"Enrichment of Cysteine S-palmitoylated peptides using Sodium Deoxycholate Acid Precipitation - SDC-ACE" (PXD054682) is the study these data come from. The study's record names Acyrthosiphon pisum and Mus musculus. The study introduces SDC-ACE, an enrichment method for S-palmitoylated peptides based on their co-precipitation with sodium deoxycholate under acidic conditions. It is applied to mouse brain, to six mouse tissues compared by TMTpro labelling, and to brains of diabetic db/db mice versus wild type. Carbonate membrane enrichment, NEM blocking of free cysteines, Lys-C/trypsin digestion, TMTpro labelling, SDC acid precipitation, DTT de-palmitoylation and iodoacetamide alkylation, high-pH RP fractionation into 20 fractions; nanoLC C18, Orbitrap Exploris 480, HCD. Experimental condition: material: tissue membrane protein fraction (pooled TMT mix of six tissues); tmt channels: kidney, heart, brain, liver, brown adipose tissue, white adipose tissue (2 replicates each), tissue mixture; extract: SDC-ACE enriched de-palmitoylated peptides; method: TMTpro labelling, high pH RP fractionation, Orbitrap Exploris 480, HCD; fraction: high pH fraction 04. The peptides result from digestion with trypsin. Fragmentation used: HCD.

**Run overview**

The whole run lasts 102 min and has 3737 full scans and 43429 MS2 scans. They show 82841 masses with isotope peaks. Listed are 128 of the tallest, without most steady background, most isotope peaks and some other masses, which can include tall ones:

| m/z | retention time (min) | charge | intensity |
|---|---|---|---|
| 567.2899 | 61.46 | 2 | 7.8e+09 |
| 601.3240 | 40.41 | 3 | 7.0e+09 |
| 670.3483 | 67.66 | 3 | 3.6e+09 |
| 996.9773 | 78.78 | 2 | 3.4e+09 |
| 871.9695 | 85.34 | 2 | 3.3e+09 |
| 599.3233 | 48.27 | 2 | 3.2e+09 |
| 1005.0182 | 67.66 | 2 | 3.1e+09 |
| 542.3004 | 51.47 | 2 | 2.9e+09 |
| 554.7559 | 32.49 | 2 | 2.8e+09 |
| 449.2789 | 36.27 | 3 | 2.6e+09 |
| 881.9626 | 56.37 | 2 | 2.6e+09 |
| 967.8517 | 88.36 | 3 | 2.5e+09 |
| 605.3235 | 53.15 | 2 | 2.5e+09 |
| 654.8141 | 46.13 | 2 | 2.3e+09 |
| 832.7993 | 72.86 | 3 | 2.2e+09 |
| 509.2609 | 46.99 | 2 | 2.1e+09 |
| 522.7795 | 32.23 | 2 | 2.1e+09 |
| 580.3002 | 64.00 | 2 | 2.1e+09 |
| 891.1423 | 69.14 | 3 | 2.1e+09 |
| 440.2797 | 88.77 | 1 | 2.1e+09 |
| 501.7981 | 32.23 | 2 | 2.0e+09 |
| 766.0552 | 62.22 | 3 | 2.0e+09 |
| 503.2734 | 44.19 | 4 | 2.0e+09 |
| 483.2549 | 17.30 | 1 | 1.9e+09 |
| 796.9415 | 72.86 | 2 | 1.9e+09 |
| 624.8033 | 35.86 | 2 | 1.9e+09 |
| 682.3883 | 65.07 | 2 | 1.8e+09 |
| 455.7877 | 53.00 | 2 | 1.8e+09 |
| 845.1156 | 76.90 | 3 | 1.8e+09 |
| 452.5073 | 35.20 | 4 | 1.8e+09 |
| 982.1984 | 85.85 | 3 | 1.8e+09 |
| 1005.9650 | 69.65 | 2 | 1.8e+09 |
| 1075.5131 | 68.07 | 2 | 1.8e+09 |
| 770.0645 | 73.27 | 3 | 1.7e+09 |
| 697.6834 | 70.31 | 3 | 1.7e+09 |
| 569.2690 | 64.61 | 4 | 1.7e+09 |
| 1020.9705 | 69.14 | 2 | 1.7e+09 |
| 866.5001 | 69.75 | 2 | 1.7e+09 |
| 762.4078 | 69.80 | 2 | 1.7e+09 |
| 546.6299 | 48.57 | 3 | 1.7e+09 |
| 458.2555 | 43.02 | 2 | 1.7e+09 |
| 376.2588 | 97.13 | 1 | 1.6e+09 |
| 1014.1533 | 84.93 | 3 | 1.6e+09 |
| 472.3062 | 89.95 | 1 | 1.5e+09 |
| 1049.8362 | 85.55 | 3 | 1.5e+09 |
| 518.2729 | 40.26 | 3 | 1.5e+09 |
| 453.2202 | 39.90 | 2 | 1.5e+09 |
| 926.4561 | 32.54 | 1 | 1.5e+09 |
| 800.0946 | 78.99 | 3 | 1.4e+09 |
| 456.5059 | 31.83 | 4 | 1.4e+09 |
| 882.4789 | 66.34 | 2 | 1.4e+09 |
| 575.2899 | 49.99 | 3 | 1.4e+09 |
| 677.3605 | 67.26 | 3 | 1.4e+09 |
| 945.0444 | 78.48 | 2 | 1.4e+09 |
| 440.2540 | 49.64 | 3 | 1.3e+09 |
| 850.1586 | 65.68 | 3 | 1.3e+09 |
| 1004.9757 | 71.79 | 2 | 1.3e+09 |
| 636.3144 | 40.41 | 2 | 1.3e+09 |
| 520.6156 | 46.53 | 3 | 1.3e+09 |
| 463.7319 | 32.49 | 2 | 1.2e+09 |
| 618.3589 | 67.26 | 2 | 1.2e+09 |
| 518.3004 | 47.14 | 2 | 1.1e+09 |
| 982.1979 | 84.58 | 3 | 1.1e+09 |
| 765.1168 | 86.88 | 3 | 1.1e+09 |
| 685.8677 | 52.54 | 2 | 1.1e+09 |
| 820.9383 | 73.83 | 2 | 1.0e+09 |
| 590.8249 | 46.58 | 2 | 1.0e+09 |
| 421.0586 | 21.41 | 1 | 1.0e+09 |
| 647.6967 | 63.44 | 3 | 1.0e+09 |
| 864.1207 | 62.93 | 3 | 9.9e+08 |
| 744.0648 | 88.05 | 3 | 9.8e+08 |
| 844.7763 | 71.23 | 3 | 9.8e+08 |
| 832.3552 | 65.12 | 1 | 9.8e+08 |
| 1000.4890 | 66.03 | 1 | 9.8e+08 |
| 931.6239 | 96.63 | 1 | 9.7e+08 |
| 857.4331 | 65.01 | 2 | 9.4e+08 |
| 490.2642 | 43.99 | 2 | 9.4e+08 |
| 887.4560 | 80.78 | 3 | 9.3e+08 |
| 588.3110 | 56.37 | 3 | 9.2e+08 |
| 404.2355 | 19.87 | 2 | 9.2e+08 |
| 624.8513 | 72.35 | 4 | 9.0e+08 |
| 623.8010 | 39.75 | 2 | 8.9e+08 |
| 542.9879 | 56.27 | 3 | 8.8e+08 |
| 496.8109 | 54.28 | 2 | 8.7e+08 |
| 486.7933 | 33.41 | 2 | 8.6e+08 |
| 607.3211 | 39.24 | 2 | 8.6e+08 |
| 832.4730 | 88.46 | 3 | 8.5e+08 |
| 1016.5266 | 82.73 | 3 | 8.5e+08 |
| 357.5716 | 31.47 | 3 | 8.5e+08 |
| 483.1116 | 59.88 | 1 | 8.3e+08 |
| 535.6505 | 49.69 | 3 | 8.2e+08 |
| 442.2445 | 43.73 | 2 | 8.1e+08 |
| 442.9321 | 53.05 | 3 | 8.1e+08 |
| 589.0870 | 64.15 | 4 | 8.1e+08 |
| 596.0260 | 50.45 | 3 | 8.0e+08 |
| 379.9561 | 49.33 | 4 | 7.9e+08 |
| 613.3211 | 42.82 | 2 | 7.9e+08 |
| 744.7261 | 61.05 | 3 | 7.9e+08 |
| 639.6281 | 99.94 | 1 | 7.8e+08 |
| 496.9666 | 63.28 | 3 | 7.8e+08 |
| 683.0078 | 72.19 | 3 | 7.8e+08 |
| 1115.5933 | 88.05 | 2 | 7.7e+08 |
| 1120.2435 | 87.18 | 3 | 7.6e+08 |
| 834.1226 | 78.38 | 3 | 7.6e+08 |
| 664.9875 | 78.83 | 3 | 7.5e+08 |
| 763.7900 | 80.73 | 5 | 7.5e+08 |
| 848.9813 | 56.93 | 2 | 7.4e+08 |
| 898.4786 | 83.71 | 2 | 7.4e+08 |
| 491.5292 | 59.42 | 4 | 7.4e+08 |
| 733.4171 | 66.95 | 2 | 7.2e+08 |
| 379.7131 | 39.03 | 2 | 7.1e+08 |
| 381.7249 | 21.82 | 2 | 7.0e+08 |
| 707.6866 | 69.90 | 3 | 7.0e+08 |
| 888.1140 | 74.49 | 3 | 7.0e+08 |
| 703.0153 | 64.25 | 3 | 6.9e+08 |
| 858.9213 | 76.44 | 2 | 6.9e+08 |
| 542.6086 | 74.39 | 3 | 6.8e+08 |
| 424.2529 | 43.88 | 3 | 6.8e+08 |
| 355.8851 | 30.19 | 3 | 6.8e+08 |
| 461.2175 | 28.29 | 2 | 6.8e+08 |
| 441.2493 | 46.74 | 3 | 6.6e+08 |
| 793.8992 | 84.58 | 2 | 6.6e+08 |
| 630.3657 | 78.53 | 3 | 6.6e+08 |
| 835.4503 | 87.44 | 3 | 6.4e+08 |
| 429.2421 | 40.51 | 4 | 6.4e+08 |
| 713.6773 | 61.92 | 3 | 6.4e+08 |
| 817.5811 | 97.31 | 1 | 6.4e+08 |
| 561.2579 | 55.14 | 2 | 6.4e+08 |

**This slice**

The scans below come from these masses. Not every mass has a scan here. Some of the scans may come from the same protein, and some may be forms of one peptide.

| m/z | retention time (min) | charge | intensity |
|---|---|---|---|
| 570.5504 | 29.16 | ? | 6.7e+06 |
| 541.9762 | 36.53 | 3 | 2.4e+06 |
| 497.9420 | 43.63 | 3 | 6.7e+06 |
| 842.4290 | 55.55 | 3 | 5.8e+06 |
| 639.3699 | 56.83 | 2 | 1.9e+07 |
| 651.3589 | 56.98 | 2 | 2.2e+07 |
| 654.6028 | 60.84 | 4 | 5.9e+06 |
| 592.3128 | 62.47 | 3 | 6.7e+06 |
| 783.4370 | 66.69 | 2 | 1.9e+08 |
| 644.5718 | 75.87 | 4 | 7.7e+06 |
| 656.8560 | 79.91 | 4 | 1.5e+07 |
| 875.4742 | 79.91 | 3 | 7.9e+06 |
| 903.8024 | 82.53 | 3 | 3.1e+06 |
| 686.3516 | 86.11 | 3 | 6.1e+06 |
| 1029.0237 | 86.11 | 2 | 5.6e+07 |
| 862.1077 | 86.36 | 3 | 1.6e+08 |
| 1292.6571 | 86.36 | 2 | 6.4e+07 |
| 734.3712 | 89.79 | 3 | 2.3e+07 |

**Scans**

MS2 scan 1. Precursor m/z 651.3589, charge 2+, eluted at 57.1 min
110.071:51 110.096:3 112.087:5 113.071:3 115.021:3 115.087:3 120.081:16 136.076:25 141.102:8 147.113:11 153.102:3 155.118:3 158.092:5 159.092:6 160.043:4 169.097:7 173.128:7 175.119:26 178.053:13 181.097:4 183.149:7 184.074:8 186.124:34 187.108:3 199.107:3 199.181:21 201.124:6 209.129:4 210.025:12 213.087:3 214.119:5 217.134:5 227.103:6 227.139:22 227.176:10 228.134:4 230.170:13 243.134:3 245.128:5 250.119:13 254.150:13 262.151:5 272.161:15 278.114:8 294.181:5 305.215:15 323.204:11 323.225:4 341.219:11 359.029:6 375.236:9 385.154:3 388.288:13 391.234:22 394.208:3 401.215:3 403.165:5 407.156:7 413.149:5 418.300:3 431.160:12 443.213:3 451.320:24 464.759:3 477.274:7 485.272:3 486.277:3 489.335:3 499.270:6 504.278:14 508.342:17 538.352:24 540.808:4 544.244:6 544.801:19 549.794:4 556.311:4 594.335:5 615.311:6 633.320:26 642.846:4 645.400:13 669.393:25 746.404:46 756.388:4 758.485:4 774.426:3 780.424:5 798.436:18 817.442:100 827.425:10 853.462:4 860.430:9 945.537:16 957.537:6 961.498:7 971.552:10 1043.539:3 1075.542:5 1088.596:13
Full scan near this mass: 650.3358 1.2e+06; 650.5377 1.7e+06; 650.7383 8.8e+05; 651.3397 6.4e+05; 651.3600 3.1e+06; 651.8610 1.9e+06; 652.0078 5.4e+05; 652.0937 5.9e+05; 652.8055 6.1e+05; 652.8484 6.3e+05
ID: LINYEMSK[+304.2071] - confident, 99%
Source protein: Mitochondrial pyruvate carrier 1 (Mpc1, P63030)
Identified fragments:
b5 633.32
imm(Y) 136.08
y3 669.39
y2 538.35
y1 451.32
a2 199.18
y4 798.44
whole tag 305.22
b4 504.28
b3 341.22
b3-H2O 323.20
b2 227.18
internal-NYE 407.16
y5 961.50
b5-H2O 615.31
y4-H2O 780.42
y6 1075.54
precursor-NH3 2+ 642.85
b4-H2O 486.28

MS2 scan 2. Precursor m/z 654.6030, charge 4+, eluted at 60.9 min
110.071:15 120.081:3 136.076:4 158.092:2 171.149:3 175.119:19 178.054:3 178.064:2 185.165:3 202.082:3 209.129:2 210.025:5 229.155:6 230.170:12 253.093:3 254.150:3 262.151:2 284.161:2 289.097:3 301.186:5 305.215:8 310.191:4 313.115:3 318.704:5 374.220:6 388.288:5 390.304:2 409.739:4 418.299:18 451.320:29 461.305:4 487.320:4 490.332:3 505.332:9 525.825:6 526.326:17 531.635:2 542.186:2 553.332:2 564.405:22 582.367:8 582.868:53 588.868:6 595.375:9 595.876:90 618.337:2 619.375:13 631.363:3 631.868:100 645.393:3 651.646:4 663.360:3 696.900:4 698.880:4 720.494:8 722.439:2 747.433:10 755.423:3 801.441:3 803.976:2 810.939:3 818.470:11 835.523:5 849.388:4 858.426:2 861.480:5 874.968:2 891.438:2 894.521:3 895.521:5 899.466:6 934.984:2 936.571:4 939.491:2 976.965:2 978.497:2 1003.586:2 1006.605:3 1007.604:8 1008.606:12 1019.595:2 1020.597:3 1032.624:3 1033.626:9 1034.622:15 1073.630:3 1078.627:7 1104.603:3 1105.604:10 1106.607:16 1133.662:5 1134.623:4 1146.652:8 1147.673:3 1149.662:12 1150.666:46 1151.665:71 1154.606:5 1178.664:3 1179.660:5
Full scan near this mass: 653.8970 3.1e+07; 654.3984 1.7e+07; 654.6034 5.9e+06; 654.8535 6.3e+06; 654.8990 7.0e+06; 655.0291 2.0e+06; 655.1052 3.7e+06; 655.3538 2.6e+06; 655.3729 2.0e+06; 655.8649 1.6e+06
ID: [+304.2071]-LSNQAC[+57.0215]QLAHDHTDGVIK[+304.2071] - confident, 99%
Source protein: Cytochrome P450, family 4, subfamily a, polypeptide 31 (Cyp4a31, F8WGU9)
Identified fragments:
y1 451.32
y2 564.41
b1 418.30
imm(H) 110.07
b3 619.38
b5 818.47
b4 747.43
b2 505.33
whole tag 305.22
y4 720.49
y13 2+ 899.47
y5 835.52
y6 936.57
b15 3+ 651.65
y10 2+ 698.88
b2-H2O 487.32
y12-NH3 2+ 810.94
y9 2+ 663.36
b5-NH3 801.44
y11 2+ 755.42
y7 1073.63
b15 2+ 976.97
b6 978.50
y14 2+ 934.98
a1 390.30

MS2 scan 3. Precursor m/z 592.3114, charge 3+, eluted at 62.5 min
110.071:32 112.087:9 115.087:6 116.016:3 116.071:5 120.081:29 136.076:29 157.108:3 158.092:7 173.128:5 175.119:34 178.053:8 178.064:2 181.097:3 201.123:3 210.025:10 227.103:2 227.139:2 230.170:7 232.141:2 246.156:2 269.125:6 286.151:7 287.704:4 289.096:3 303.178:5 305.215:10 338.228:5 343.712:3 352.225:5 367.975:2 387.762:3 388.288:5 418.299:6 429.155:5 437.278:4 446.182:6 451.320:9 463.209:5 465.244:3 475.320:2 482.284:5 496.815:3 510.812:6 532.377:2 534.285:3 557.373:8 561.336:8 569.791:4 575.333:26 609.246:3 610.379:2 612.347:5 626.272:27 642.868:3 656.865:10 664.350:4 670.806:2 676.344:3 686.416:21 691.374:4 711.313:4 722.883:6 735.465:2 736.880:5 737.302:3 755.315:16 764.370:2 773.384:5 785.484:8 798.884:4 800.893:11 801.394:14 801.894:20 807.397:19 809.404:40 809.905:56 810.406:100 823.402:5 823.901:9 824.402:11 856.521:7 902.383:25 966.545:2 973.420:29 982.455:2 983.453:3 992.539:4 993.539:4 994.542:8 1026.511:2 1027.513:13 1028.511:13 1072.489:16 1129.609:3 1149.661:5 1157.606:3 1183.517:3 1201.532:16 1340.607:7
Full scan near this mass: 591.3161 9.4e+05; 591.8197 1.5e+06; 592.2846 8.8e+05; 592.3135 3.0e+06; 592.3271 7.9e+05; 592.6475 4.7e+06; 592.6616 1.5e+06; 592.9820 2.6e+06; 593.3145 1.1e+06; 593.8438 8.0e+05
ID: [+304.2071]-LREVAFEYC[+57.0215]QR - confident, 99%
Source protein: AP-5 complex subunit zeta-1 (Ap5z1, Q3U829)
Identified fragments:
y1 175.12
y7 973.42
imm(F) 120.08
imm(Y) 136.08
y4 626.27
b7 2+ 575.33
y6 902.38
b3-NH3 686.42
y9 1201.53
y5 755.32
y8 1072.49
whole tag 305.22
b8 2+ 656.87
imm(R-NH3) 112.09
b4-NH3 785.48
b2-NH3 557.37
y10-NH3 1340.61
y1-NH3 158.09
b5-NH3 856.52
y2-NH3 286.15
y3-NH3 446.18
b6 2+ 510.81
b1 418.30
b7 1149.66
y3 463.21
b9 2+ 736.88
y2 303.18
b3 2+ 352.23
b2 2+ 287.70
b5 2+ 437.28
internal-C[+57.0215]Q 289.10
y4-NH3 609.25
b3-NH3 2+ 343.71
y5-H2O 737.30
y9-H2O 1183.52
y1-H2O 157.11
y10-NH3 2+ 670.81

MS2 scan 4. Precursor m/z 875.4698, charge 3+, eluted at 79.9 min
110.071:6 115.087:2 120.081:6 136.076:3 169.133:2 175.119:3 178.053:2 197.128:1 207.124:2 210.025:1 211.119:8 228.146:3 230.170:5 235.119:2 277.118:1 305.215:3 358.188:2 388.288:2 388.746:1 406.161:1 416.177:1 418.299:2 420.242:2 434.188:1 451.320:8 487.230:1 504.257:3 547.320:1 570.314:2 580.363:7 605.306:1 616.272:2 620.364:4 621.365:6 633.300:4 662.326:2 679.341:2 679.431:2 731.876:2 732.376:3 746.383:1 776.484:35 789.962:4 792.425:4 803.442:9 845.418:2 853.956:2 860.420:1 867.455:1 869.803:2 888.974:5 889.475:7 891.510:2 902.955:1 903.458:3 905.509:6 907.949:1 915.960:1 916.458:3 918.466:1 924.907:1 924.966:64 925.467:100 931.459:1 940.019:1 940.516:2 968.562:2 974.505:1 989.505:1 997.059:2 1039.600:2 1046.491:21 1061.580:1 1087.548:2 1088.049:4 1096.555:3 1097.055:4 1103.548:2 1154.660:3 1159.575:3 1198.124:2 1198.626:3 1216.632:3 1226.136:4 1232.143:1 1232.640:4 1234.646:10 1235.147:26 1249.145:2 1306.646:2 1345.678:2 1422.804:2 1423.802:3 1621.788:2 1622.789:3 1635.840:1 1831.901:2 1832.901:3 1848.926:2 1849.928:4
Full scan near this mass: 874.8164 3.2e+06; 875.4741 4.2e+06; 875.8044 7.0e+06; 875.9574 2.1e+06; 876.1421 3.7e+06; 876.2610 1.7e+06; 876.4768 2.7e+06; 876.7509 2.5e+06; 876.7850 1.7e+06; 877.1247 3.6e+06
ID: ARFEELNADLFRGTLDPVEK[+304.2071] - confident, 99%
Source protein: Heat shock cognate 71 kDa protein (Hspa8, P63017)
Identified fragments:
b16 2+ 13C 925.47
b16 2+ 924.97
y4 776.48
b9 1046.49
b2-NH3 211.12
y1 451.32
y2 580.36
imm(F) 120.08
b5 633.30
y11 2+ 789.96
b19 2+ 13C 1088.05
b16 13C 1849.93
whole tag 305.22
b2 228.15
b4 504.26
b16-NH3 13C 1832.90
b10 1159.58
b16-NH3 2+ 916.46
b12 2+ 13C 732.38
b16-NH3 1831.90
b16 1848.93
b12 2+ 731.88
precursor-NH3 3+ 869.80
y3 679.43
b11 1306.65
b19 2+ 1087.55
b3-NH3 358.19
b5-NH3 616.27
y14 2+ 13C 940.52
y5 891.51
b8 931.46
b7 860.42
b6 746.38
internal-FEE 406.16
b16-H2O 2+ 915.96
b4-NH3 487.23
a5 605.31
y4 2+ 388.75
b15 2+ 867.46
y14 2+ 940.02

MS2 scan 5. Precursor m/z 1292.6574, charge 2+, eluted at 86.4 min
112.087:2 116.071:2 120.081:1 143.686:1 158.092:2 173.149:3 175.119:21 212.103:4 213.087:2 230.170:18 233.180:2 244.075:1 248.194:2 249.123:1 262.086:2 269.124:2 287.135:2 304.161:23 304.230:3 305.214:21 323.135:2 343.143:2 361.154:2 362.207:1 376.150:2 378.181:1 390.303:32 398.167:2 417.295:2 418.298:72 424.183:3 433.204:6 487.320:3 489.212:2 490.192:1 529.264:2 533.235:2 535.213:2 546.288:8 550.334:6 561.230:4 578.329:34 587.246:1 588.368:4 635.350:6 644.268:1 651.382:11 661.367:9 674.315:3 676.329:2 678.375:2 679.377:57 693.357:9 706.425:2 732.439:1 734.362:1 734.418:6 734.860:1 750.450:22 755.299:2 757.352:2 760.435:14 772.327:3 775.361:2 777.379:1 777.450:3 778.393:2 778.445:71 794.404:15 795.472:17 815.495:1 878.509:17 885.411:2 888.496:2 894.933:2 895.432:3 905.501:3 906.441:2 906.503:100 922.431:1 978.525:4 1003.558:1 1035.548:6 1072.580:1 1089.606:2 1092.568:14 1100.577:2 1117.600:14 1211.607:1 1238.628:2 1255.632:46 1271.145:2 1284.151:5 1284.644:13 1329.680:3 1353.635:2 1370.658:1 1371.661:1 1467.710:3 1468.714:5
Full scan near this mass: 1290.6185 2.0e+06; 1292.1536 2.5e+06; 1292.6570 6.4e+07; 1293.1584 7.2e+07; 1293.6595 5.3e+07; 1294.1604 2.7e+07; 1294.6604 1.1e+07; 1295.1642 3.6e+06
ID: [+304.2071]-IC[+57.0215]TVQPNPDYGGAITFLEER - confident, 99%
Source protein: Aminoacylase-1 (Acy1, Q99JW2)
Identified fragments:
b5 906.50
b1 418.30
b4 778.45
b3 679.38
y11 1255.63
b2 578.33
a1 390.30
y2 304.16
a4 750.45
whole tag 305.21
y1 175.12
a5 878.51
y6 794.40
y10 1092.57
b7 1117.60
b4-H2O 760.44
precursor-NH3 2+ 13C 1284.64
a3 651.38
y5 693.36
b3-H2O 661.37
y4 546.29
y3 433.20
a2 550.33
y9 1035.55
precursor-NH3 2+ 1284.15
y13 13C 1468.71
internal-PN 212.10
internal-PDYGGA 561.23
y8 978.53
y13 1467.71
internal-PNPD 424.18
b9 1329.68
a7 1089.61
y1-NH3 158.09
internal-C[+57.0215]TVQ 489.21
internal-C[+57.0215]TV-H2O 343.14
y2-NH3 287.14
internal-C[+57.0215]T 262.09
b5-H2O 888.50
b7-NH3 1100.58
internal-C[+57.0215]TV 361.15
internal-PD 213.09
y16-H2O 2+ 894.93
internal-PDY 376.15
imm(R-NH3) 112.09
y5-NH3 676.33
y12-NH3 1353.64
y4-NH3 529.26
y6-NH3 777.38
y12 13C 1371.66
internal-C[+57.0215]T-H2O 244.08
internal-TF 249.12
y13 2+ 13C 734.86
b6 1003.56
y12 1370.66
internal-NPDY 490.19
internal-ITF 362.21
y13 2+ 734.36
internal-PNPDY 587.25
imm(F) 120.08
internal-PNPDYG 644.27

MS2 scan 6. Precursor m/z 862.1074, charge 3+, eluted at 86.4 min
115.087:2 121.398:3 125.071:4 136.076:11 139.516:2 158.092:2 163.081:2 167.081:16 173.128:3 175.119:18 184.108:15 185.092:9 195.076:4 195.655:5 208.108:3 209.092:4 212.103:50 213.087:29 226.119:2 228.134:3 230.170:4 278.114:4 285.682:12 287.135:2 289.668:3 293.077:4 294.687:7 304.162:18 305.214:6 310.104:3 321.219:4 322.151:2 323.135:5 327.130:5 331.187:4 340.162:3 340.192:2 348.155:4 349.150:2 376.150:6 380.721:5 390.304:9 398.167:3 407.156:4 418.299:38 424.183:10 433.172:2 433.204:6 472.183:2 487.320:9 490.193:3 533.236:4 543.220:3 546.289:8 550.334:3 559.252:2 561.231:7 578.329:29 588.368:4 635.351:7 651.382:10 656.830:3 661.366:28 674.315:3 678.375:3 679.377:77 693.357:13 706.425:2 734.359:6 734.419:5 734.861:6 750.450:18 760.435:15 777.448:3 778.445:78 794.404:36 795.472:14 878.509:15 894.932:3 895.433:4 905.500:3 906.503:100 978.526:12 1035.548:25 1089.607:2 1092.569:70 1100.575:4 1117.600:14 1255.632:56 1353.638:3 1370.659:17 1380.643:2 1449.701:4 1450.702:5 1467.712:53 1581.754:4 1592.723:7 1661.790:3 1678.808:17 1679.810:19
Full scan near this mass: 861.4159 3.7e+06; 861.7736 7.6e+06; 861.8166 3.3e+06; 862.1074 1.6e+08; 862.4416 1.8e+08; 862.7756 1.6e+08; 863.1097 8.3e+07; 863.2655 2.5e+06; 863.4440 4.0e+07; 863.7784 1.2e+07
The same neutral mass as scan 5, at another charge and at about the same time. Recurring here: that scan's y6, y8, y9, y10, y11, y12, y13 and y13 2+.
ID: [+304.2071]-IC[+57.0215]TVQPNPDYGGAITFLEER - confident, 99%
Source protein: Aminoacylase-1 (Acy1, Q99JW2)
Identified fragments:
b5 906.50
b4 778.45
b3 679.38
y10 1092.57
y11 1255.63
y13 1467.71
internal-PN 212.10
b1 418.30
y6 794.40
b2 578.33
internal-PD 213.09
b3-H2O 661.37
y9 1035.55
y15 13C 1679.81
y2 304.16
y1 175.12
a4 750.45
y12 1370.66
y15 1678.81
internal-PN-CO 184.11
a5 878.51
b4-H2O 760.44
b7 1117.60
y5 693.36
y8 978.53
imm(Y) 136.08
a3 651.38
internal-PNPD 424.18
internal-PD-CO 185.09
a1 390.30
y4 546.29
internal-PDYGGA 561.23
y3 433.20
y13 2+ 13C 734.86
internal-PDY 376.15
whole tag 305.21
y13 2+ 734.36
y13-H2O 13C 1450.70
internal-NPD 327.13
y13-H2O 1449.70
y14 1581.75
b7-NH3 1100.58
internal-YGG 278.11
y16-H2O 2+ 13C 895.43
internal-VQ 228.13
a2 550.33
internal-NPDY 490.19
y12-NH3 1353.64
y15-NH3 1661.79
internal-QPN 340.16
y16-H2O 2+ 894.93
internal-PDYG 433.17
internal-YGGA 349.15
internal-QP 226.12
y1-NH3 158.09
a7 1089.61
y2-NH3 287.14

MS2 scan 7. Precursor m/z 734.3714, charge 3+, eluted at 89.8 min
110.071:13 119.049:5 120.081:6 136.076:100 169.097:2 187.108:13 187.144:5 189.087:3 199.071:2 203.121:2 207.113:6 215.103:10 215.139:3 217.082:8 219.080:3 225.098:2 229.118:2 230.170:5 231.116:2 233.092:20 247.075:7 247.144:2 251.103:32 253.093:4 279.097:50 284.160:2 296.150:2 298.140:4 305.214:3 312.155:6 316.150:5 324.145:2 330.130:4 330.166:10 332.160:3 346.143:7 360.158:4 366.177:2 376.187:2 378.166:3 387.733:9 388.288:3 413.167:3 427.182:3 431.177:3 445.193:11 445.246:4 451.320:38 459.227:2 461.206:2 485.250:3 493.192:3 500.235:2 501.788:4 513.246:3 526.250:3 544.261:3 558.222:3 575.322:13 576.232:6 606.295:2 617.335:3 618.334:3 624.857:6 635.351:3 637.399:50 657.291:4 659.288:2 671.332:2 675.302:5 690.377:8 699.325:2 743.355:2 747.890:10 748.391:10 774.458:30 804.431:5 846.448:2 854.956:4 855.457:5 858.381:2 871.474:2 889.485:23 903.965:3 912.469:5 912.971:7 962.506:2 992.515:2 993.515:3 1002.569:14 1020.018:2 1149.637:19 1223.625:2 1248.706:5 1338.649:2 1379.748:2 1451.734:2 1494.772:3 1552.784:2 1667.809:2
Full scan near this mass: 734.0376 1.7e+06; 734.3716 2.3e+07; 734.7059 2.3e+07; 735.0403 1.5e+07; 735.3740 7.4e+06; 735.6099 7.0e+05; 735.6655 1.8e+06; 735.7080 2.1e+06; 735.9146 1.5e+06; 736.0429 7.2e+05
ID: YDVDTLDMVFLDHWK[+304.2071] - confident, 99%
Source protein: Catechol O-methyltransferase (Comt, O88587)
Identified fragments:
imm(Y) 136.08
y2 637.40
b2 279.10
y1 451.32
a2 251.10
y3 774.46
y4 889.49
y6 1149.64
y5 1002.57
imm(H) 110.07
internal-DV-CO 187.11
y6 2+ 575.32
internal-DTLD 445.19
y9 2+ 13C 748.39
y9 2+ 747.89
internal-DV 215.10
internal-DTL 330.17
y3 2+ 387.73
internal-DT 217.08
y8 2+ 690.38
internal-DMV 346.14
internal-DM 247.08
y12 2+ 13C 912.97
b5-H2O 576.23
y7 2+ 624.86
internal-DTL-H2O 312.16
imm(F) 120.08
y10 2+ 804.43
internal-TL-CO 187.14
internal-VDT 316.15
y11 2+ 13C 855.46
y7 1248.71
y12 2+ 912.47
internal-DH 253.09
y11 2+ 854.96
b3-H2O 360.16
internal-DVD 330.13
y4 2+ 445.25
internal-VDT-H2O 298.14
y5 2+ 501.79
whole tag 305.21
internal-DT-CO 189.09
internal-DM-CO 219.08
internal-DVDT 431.18
y9 1494.77
b3 378.17
b4 493.19
internal-FLDH 513.25
internal-TL 215.14
internal-LD 229.12
internal-FLD 376.19
internal-LDH 366.18
internal-HW 324.15
internal-TLDM 461.21
internal-MV 231.12
internal-DT-H2O 199.07
internal-LDMV 459.23
internal-DH-CO 225.10
y11-NH3 2+ 846.45
y8 1379.75
internal-VF 247.14
internal-HW-CO 296.15
y4-H2O 871.47
internal-MV-CO 203.12

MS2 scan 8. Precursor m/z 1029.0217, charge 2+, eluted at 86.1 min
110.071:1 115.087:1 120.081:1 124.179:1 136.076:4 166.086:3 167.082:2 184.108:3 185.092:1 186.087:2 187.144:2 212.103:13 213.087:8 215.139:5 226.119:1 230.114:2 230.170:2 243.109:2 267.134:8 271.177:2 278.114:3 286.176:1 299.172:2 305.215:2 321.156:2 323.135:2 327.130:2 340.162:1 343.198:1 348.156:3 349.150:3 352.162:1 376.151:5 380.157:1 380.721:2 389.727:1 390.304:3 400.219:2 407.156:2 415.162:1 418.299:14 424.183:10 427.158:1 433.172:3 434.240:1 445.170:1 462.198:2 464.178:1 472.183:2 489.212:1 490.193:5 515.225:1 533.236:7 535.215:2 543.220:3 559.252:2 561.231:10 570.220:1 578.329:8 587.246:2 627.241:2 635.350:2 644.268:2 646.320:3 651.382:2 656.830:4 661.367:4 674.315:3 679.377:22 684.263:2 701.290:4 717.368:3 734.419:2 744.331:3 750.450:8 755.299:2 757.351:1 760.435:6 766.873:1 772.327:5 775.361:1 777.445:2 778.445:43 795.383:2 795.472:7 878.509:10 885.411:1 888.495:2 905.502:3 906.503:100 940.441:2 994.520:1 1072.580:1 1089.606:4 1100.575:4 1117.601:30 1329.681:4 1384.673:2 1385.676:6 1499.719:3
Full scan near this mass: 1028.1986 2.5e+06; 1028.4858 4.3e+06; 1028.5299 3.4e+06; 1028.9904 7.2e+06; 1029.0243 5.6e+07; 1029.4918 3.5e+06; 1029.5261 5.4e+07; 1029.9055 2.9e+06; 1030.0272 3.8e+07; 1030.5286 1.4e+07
Relative to scan 5, this peptide measures about 527.27 Da lighter. Shared peaks include scan 5's b1, b2, b3, b4, b5, b7 and b9. Shifted by that mass: scan 5's y5 to 166.09 (y1 here), y6 to 267.13 (y2 here), y13 to 940.44 (y9 here).
ID: [+304.2071]-IC[+57.0215]TVQPNPDYGGAITF - confident, 99%
Source protein: Aminoacylase-1 (Acy1, Q99JW2)
Identified fragments:
b5 906.50
b4 778.45
b7 1117.60
b3 679.38
b1 418.30
internal-PN 212.10
a5 878.51
internal-PNPD 424.18
internal-PDYGGA 561.23
b2 578.33
internal-PD 213.09
a4 750.45
y2 267.13
b4-H2O 760.44
internal-IT 215.14
internal-PDY 376.15
internal-NPDY 490.19
imm(Y) 136.08
b3-H2O 661.37
b9 1329.68
a7 1089.61
b7-NH3 1100.58
internal-YGGA 349.15
a1 390.30
y1 166.09
internal-YGG 278.11
internal-PN-CO 184.11
internal-PDYG 433.17
a3 651.38
internal-NPD 327.13
whole tag 305.22
internal-IT-CO 187.14
internal-PNPDYG 644.27
internal-PNPDY 587.25
y9 940.44
internal-GGA 186.09
internal-GGAI 299.17
b5-H2O 888.50
imm(F) 120.08
internal-GAIT 343.20
internal-QPN 340.16
internal-PD-CO 185.09
internal-C[+57.0215]TVQ 489.21
internal-QP 226.12
internal-AIT 286.18

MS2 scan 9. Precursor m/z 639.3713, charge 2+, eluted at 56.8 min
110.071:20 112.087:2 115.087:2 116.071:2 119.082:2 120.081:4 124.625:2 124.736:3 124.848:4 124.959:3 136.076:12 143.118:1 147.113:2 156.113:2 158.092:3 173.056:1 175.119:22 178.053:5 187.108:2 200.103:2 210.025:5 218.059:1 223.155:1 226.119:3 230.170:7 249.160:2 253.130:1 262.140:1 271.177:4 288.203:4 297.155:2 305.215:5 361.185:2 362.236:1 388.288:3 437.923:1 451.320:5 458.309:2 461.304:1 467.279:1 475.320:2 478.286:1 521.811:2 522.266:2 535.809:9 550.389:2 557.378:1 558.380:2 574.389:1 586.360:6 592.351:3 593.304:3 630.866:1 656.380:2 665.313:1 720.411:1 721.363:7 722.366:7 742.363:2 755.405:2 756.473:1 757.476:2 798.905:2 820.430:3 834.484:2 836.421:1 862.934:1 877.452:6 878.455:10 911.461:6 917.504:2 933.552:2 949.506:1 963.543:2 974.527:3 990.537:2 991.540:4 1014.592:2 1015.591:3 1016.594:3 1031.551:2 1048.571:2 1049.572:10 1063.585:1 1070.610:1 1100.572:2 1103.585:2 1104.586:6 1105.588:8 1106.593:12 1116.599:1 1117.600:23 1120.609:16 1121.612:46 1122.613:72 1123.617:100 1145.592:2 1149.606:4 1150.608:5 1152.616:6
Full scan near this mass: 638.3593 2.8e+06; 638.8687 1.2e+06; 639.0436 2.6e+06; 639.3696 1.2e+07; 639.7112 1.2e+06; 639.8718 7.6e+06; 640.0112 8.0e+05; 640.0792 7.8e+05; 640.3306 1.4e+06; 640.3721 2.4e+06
ID: [+304.2071]-GC[+57.0215]AQVGILR - probable, 90%
Source protein: Patatin-like phospholipase domain-containing protein 7 (Pnpla7, A2AJ88)
Identified fragments:
y1 175.12
b4 721.36
b6 877.45
whole tag 305.22
y2-NH3 271.18
y2 288.20
y1-NH3 158.09
b3 593.30
b5 820.43
b2 522.27
y4 458.31
imm(R-NH3) 112.09
b7 990.54
b1 362.24
y5 557.38
y7 756.47

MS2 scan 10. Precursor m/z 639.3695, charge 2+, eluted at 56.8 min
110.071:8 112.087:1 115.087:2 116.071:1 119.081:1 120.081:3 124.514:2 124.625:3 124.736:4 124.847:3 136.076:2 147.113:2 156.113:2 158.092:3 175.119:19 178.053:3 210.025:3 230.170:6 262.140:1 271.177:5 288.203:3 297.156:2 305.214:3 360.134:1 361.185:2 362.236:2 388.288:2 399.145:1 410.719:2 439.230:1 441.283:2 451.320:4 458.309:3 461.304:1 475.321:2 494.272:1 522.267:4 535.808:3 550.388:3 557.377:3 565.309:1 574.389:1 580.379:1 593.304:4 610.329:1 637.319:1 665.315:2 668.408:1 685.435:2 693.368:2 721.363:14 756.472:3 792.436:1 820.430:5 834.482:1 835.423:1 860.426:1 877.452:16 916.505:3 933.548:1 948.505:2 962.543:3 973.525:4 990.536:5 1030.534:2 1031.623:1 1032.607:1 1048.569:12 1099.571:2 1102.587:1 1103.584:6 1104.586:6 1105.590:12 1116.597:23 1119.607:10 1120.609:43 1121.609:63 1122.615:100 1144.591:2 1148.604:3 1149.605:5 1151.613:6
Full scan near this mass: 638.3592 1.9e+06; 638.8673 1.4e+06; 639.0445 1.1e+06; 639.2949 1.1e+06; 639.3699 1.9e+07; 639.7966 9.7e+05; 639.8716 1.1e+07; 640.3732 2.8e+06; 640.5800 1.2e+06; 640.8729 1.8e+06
The same precursor as scan 9 and at about the same time. Shared peaks include that scan's b5, b6, b7, y1, y2, y4, y5 and y7.
ID: [+304.2071]-GC[+57.0215]AQVGILR - confident, 99%
Source protein: Patatin-like phospholipase domain-containing protein 7 (Pnpla7, A2AJ88)
Identified fragments:
y1 175.12
b6 877.45
b4 721.36
b7 990.54
b5 820.43
y2-NH3 271.18
b3 593.30
b2 522.27
whole tag 305.21
y7 756.47
y2 288.20
y8 916.51
y4 458.31
y1-NH3 158.09
y5 557.38
a7 962.54
a4 693.37
y6 685.44
b1 362.24
y4-NH3 441.28
imm(R-NH3) 112.09
internal-C[+57.0215]AQ 360.13
b6-NH3 860.43
a3 565.31
a2 494.27
a5 792.44
y6-NH3 668.41

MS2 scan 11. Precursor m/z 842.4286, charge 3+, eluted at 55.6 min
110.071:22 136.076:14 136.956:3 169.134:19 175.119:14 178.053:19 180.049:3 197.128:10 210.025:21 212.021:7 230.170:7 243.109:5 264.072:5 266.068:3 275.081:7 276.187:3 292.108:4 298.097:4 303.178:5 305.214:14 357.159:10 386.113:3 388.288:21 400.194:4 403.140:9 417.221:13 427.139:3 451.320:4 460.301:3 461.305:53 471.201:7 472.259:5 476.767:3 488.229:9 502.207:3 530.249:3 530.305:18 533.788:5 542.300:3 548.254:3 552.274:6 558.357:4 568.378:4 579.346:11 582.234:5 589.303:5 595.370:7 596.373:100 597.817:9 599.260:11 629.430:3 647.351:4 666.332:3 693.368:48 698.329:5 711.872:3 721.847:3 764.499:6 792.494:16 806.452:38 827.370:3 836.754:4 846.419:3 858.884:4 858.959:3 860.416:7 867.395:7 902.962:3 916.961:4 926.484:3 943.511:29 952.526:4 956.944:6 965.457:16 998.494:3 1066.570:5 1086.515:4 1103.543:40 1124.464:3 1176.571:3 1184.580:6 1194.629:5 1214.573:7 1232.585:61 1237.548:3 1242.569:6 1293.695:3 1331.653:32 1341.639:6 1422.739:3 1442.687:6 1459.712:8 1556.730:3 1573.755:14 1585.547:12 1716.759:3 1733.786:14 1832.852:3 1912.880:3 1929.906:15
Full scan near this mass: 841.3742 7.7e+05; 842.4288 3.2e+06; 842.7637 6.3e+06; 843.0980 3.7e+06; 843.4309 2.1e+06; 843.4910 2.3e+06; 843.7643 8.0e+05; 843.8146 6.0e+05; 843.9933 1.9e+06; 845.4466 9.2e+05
ID: YK[+304.2071]PVC[+57.0215]NQVEC[+57.0215]HLYLNQR - confident, 98%
Source protein: Aldo-keto reductase family 1 member C13 (Akr1c13, Q8VC28)
Identified fragments:
b2 596.37
y9 1232.59
y5 693.37
y8 1103.54
y6 806.45
y10 1331.65
y7 943.51
imm(H) 110.07
internal-PV-CO 169.13
y4 530.31
y15 2+ 965.46
b4 792.49
y15 1929.91
imm(Y) 136.08
y12 1573.76
whole tag 305.21
y13 1733.79
y1 175.12
y3 417.22
b2-NH3 579.35
internal-PVC[+57.0215]NQ 599.26
internal-PVC[+57.0215] 357.16
internal-PV 197.13
b7 2+ 597.82
internal-C[+57.0215]NQ 403.14
y11 1459.71
internal-PVC[+57.0215]N 471.20
y13 2+ 867.40
internal-C[+57.0215]N 275.08
b11 2+ 860.42
y9-H2O 1214.57
y8 2+ 552.27
a4 764.50
y15-NH3 2+ 956.94
y11-NH3 1442.69
y7 2+ 472.26
b6 1066.57
b6 2+ 533.79
y2 303.18
internal-NQ 243.11
internal-PVC[+57.0215]NQV 698.33
b7-NH3 2+ 589.30
b7 1194.63
b5 952.53
b12 2+ 916.96
internal-C[+57.0215]H 298.10
y13-NH3 2+ 858.88
y3-NH3 400.19
a2 568.38
precursor-NH3 3+ 836.75
b8 2+ 647.35
y8-NH3 1086.52
internal-K[+304.2071]PV 629.43
y13-NH3 1716.76
y10 2+ 666.33
y12-NH3 1556.73
y15-NH3 1912.88
internal-VC[+57.0215]NQ 502.21
y14 1832.85
b5 2+ 476.77
b9 1422.74
y11-NH3 2+ 721.85
y7-NH3 926.48
b13 2+ 998.49
b9 2+ 711.87
internal-EC[+57.0215]H 427.14
b8 1293.70

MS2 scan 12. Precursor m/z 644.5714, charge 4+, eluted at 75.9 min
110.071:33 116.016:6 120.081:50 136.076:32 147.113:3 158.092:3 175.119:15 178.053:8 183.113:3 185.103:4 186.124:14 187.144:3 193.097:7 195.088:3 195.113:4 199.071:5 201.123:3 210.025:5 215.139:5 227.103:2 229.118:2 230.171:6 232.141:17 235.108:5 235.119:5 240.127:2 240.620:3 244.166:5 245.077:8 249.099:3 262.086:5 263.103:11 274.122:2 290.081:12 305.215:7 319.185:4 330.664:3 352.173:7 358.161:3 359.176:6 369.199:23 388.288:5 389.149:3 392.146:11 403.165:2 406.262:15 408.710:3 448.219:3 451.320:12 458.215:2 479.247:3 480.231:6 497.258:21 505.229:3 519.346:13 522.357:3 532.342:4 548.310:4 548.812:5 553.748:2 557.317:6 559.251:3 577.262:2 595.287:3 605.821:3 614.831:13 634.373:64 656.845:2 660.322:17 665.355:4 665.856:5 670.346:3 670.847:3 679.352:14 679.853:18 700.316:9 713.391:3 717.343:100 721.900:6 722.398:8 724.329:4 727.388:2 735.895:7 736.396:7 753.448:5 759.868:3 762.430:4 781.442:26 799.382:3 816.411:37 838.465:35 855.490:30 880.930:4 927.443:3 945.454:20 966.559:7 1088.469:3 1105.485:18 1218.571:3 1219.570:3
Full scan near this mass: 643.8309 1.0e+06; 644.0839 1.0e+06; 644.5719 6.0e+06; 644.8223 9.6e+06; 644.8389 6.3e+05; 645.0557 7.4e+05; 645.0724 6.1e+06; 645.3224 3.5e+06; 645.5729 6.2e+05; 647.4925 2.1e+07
ID: TLDFGK[+304.2071]FDEIC[+57.0215]EVGYQHGR - confident, 99%
Source protein: Patatin-like phospholipase domain-containing protein 7 (Pnpla7, A2AJ88)
Identified fragments:
y6 717.34
imm(F) 120.08
y7 816.41
imm(H) 110.07
imm(Y) 136.08
y3 369.20
y4 497.26
y8 945.45
b9 2+ 13C 679.85
y9 1105.49
y5 660.32
y2 232.14
y1 175.12
b9 2+ 679.35
b8 2+ 614.83
internal-C[+57.0215]E 290.08
internal-FDE 392.15
internal-DF 263.10
y6-NH3 700.32
internal-DE 245.08
b10 2+ 13C 736.40
b10 2+ 735.90
y3-NH3 352.17
whole tag 305.22
b6 966.56
y6 2+ 359.18
y4-NH3 480.23
b7 2+ 557.32
b2 215.14
b7-H2O 2+ 13C 548.81
internal-C[+57.0215]E-CO 262.09
internal-DF-CO 235.11
b7-H2O 2+ 548.31
y3 2+ 185.10
b8-H2O 2+ 605.82
y8-H2O 927.44
b9-H2O 2+ 13C 670.85
b9-H2O 2+ 670.35
internal-LD-CO 201.12
a2 187.14
y4-NH3 2+ 240.62
internal-HG 195.09
internal-C[+57.0215]EV 389.15
y7 2+ 408.71
y7-NH3 799.38
y9-NH3 1088.47
internal-FDEI 505.23
y4-H2O 479.25
internal-DEI 358.16
y10 13C 1219.57
y1-NH3 158.09
y10 1218.57
y5 2+ 330.66
internal-VGYQ 448.22
internal-LD 229.12
internal-IC[+57.0215] 274.12
internal-EIC[+57.0215] 403.17

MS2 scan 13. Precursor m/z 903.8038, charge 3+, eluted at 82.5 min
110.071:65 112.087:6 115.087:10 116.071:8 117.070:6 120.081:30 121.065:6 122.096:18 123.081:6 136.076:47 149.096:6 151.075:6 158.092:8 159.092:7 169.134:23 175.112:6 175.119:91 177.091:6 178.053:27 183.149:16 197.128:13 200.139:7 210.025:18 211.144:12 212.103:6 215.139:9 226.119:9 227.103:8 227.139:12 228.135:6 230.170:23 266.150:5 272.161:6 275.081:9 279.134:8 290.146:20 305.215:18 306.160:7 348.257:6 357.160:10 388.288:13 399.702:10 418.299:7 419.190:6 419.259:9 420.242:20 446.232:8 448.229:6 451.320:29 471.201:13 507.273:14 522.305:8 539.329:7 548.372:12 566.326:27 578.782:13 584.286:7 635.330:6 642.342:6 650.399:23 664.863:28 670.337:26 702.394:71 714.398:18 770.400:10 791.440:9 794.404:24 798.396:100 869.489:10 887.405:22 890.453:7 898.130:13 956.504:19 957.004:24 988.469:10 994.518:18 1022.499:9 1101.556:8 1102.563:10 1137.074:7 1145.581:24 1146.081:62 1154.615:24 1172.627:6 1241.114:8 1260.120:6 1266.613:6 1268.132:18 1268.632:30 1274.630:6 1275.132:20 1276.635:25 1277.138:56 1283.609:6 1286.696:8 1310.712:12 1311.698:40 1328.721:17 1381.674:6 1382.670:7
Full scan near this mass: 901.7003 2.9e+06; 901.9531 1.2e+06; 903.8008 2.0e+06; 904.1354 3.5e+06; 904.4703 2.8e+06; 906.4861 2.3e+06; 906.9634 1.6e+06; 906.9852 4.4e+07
ID: [+304.2071]-DSYQPVC[+57.0215]NIPIITSLREEDR - probable, 90%
Source protein: BTB/POZ domain-containing adapter for CUL3-mediated RhoA degradation protein 2 (Tnfaip1, O70479)
Identified fragments:
b4 798.40
y1 175.12
y19 2+ 13C 1146.08
imm(Y) 136.08
y11-NH3 1311.70
b19 2+ 13C 1268.63
y11 2+ 664.86
b3 670.34
y16 2+ 13C 957.00
y19 2+ 1145.58
y2 290.15
b1 420.24
y16 2+ 956.50
b6 994.52
whole tag 305.22
b19 2+ 1268.13
y11 1328.72
b2 507.27
precursor-NH3 3+ 898.13
internal-PVC[+57.0215]N 471.20
y11-H2O 1310.71
y9-NH3 13C 1102.56
a4 770.40
internal-PVC[+57.0215] 357.16
y8-NH3 988.47
y9-NH3 1101.56
y1-NH3 158.09
y19-NH3 2+ 1137.07
b9 13C 1382.67
internal-PVC[+57.0215]NI 584.29
a3 642.34
imm(R-NH3) 112.09
y3 419.19
b9 1381.67

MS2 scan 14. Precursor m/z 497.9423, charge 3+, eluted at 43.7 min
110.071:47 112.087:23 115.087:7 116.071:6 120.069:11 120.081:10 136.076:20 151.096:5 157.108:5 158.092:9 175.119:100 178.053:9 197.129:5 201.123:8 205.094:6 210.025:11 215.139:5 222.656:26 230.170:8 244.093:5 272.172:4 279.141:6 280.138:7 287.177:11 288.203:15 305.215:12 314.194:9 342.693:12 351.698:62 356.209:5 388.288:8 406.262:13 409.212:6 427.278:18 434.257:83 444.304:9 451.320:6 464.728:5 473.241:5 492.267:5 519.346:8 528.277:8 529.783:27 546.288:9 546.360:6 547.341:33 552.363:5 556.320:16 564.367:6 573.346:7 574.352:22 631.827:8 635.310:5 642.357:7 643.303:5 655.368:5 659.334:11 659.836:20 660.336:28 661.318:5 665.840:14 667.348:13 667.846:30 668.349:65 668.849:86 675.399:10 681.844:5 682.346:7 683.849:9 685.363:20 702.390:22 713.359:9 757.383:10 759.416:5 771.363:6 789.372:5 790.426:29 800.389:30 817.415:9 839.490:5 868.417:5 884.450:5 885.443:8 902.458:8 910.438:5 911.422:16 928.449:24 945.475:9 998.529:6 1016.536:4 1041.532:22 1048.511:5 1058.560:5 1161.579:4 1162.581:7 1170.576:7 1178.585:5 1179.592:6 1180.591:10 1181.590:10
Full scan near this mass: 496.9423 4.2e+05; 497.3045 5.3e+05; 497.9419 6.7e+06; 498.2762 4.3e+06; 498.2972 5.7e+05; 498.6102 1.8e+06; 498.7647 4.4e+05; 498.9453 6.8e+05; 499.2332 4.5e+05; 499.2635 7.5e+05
ID: [+304.2071]-EIQDEELRR - confident, 99%
Source protein: AP-5 complex subunit zeta-1 (Ap5z1, Q3U829)
Identified fragments:
y1 175.12
b1 434.26
y5 2+ 351.70
b2 547.34
y6-NH3 800.39
b4 790.43
y8 2+ 529.78
y3 2+ 222.66
y7-NH3 928.45
imm(R-NH3) 112.09
y5 702.39
y8-NH3 1041.53
y5-NH3 685.36
y3-NH3 427.28
y4-NH3 556.32
a1 406.26
whole tag 305.22
y5-H2O 2+ 342.69
y4 2+ 287.18
b3 675.40
y7 945.48
y2-NH3 314.19
y6 817.42
y1-NH3 158.09
y3 444.30
a2 519.35
internal-EELR 528.28
y4 573.35
y6 2+ 409.21
y1-H2O 157.11
y8 1058.56
precursor-NH3 3+ 492.27
y7 2+ 473.24
b6 1048.51
internal-QD 244.09
y7-NH3 2+ 464.73

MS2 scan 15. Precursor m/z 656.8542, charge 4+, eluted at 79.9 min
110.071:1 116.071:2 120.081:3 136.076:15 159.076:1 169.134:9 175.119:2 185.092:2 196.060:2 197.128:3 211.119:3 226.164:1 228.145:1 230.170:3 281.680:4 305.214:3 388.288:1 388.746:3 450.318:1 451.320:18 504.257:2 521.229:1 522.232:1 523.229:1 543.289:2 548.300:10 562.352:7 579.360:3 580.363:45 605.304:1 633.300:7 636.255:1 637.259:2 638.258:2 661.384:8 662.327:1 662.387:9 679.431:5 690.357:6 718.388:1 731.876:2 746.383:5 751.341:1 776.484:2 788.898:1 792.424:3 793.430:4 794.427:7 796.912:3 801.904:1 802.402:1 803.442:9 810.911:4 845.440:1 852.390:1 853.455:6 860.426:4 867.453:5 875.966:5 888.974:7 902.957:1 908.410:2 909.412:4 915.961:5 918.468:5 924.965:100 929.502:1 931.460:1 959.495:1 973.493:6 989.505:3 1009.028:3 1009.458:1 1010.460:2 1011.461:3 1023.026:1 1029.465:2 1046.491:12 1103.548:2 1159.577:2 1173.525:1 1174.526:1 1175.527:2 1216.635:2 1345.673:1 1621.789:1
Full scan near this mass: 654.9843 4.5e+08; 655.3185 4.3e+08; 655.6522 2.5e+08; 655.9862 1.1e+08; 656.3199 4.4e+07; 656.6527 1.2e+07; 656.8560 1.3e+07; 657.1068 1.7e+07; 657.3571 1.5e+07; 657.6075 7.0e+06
Same neutral mass as scan 4, in a different charge state and at about the same time. Shared peaks include that scan's b12 2+, b15 2+, b16 2+, y1, y2, y3, y4 and y4 2+.
ID: ARFEELNADLFRGTLDPVEK[+304.2071] - confident, 99%
Source protein: Heat shock cognate 71 kDa protein (Hspa8, P63017)
Identified fragments:
b16 2+ 924.97
y2 580.36
y1 451.32
b9 1046.49
internal-PV-CO 169.13
b5 633.30
y2-H2O 562.35
b17 2+ 973.49
y3 679.43
b15 2+ 867.45
b6 746.38
b16-H2O 2+ 915.96
b14 2+ 810.91
b7 860.43
y2-H2O 2+ 281.68
imm(F) 120.08
internal-PV 197.13
b2-NH3 211.12
whole tag 305.21
y4 2+ 388.75
b12 2+ 731.88
y4 776.48
b4 504.26
b10 1159.58
b9-NH3 1029.47
b14-NH3 2+ 802.40
b18 2+ 1023.03
b2 228.15
b14-H2O 2+ 801.90
internal-GT 159.08
a5 605.30
y1 2+ 226.16
b8 931.46
a6 718.39

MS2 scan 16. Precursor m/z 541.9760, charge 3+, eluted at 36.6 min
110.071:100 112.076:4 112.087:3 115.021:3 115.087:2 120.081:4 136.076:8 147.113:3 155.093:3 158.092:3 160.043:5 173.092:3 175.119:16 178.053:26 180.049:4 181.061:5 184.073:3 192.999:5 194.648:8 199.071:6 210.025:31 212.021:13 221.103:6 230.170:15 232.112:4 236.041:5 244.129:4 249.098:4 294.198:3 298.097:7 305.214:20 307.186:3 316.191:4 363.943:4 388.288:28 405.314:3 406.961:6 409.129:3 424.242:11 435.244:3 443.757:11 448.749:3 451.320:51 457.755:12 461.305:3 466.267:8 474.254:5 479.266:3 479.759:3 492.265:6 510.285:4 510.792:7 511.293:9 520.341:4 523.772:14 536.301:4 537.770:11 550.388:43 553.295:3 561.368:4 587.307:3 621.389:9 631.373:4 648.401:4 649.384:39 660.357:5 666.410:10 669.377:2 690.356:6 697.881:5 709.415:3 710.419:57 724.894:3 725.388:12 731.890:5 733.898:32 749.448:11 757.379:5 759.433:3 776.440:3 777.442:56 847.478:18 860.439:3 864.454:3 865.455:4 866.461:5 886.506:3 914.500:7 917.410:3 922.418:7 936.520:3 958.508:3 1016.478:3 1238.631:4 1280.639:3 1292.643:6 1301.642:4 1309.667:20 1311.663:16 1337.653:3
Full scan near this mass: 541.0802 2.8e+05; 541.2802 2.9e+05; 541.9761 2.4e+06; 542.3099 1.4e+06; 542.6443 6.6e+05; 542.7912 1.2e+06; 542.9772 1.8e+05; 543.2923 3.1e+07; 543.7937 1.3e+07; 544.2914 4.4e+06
ID: [+42.0106]-SSK[+304.2071]QHC[+57.0215]VK[+304.2071] - confident, 99%
Source protein: Aldo-keto reductase family 1 member C13 (Akr1c13, Q8VC28)
Identified fragments:
imm(H) 110.07
y3 710.42
b4 777.44
y1 451.32
y2 550.39
b3 649.38
whole tag 305.21
y4 847.48
b5 2+ 457.76
a4 749.45
b6 2+ 537.77
y4 2+ 424.24
a3 621.39
b5 914.50
internal-HC[+57.0215] 298.10
b2-H2O 199.07
internal-SK[+304.2071] 520.34
b3-H2O 631.37
internal-SK[+304.2071]Q 648.40
b3-H2O 2+ 316.19
precursor-NH3 3+ 536.30
internal-K[+304.2071]Q 561.37
a5 886.51
b7 2+ 587.31
b4-H2O 759.43
b5-H2O 2+ 448.75
y5-NH3 958.51
y5-NH3 2+ 479.76

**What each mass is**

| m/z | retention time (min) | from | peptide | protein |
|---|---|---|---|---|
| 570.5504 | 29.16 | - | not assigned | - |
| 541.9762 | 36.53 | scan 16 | [+42.0106]-SSK[+304.2071]QHC[+57.0215]VK[+304.2071] | Akr1c13 |
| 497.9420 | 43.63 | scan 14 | [+304.2071]-EIQDEELRR | Ap5z1 |
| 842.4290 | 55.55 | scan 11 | YK[+304.2071]PVC[+57.0215]NQVEC[+57.0215]HLYLNQR | Akr1c13 |
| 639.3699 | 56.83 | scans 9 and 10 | [+304.2071]-GC[+57.0215]AQVGILR | Pnpla7 |
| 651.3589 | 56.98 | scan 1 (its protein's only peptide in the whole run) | LINYEMSK[+304.2071] | Mpc1 (rests on one peptide) |
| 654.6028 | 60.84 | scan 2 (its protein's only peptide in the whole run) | [+304.2071]-LSNQAC[+57.0215]QLAHDHTDGVIK[+304.2071] | Cyp4a31 (rests on one peptide) |
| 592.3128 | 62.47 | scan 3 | [+304.2071]-LREVAFEYC[+57.0215]QR | Ap5z1 |
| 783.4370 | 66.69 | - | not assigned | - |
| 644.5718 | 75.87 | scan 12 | TLDFGK[+304.2071]FDEIC[+57.0215]EVGYQHGR | Pnpla7 |
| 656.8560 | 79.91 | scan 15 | ARFEELNADLFRGTLDPVEK[+304.2071] | Hspa8 |
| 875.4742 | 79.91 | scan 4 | ARFEELNADLFRGTLDPVEK[+304.2071] | Hspa8 |
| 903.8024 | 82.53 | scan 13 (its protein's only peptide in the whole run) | [+304.2071]-DSYQPVC[+57.0215]NIPIITSLREEDR | Tnfaip1 (rests on one peptide) |
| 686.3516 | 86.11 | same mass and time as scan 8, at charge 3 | [+304.2071]-IC[+57.0215]TVQPNPDYGGAITF | Acy1 |
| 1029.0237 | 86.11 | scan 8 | [+304.2071]-IC[+57.0215]TVQPNPDYGGAITF | Acy1 |
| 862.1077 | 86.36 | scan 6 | [+304.2071]-IC[+57.0215]TVQPNPDYGGAITFLEER | Acy1 |
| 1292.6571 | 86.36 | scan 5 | [+304.2071]-IC[+57.0215]TVQPNPDYGGAITFLEER | Acy1 |
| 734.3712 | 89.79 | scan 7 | YDVDTLDMVFLDHWK[+304.2071] | Comt |

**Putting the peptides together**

- Scans 3 and 14: 2 peptides of AP-5 complex subunit zeta-1 (Ap5z1, Q3U829). These scans cover residues 15-23 and 292-302 of its 807 residues.
- Scans 5, 6 and 8: 2 peptides of Aminoacylase-1 (Acy1, Q99JW2). These scans cover residues 22-41 of its 408 residues.
- Scans 9, 10 and 12: 2 peptides of Patatin-like phospholipase domain-containing protein 7 (Pnpla7, A2AJ88). These scans cover residues 959-967 and 1202-1220 of its 1352 residues.
- Scans 11 and 16: 2 peptides of Aldo-keto reductase family 1 member C13 (Akr1c13, Q8VC28). These scans cover residues 2-9 and 184-200 of its 323 residues.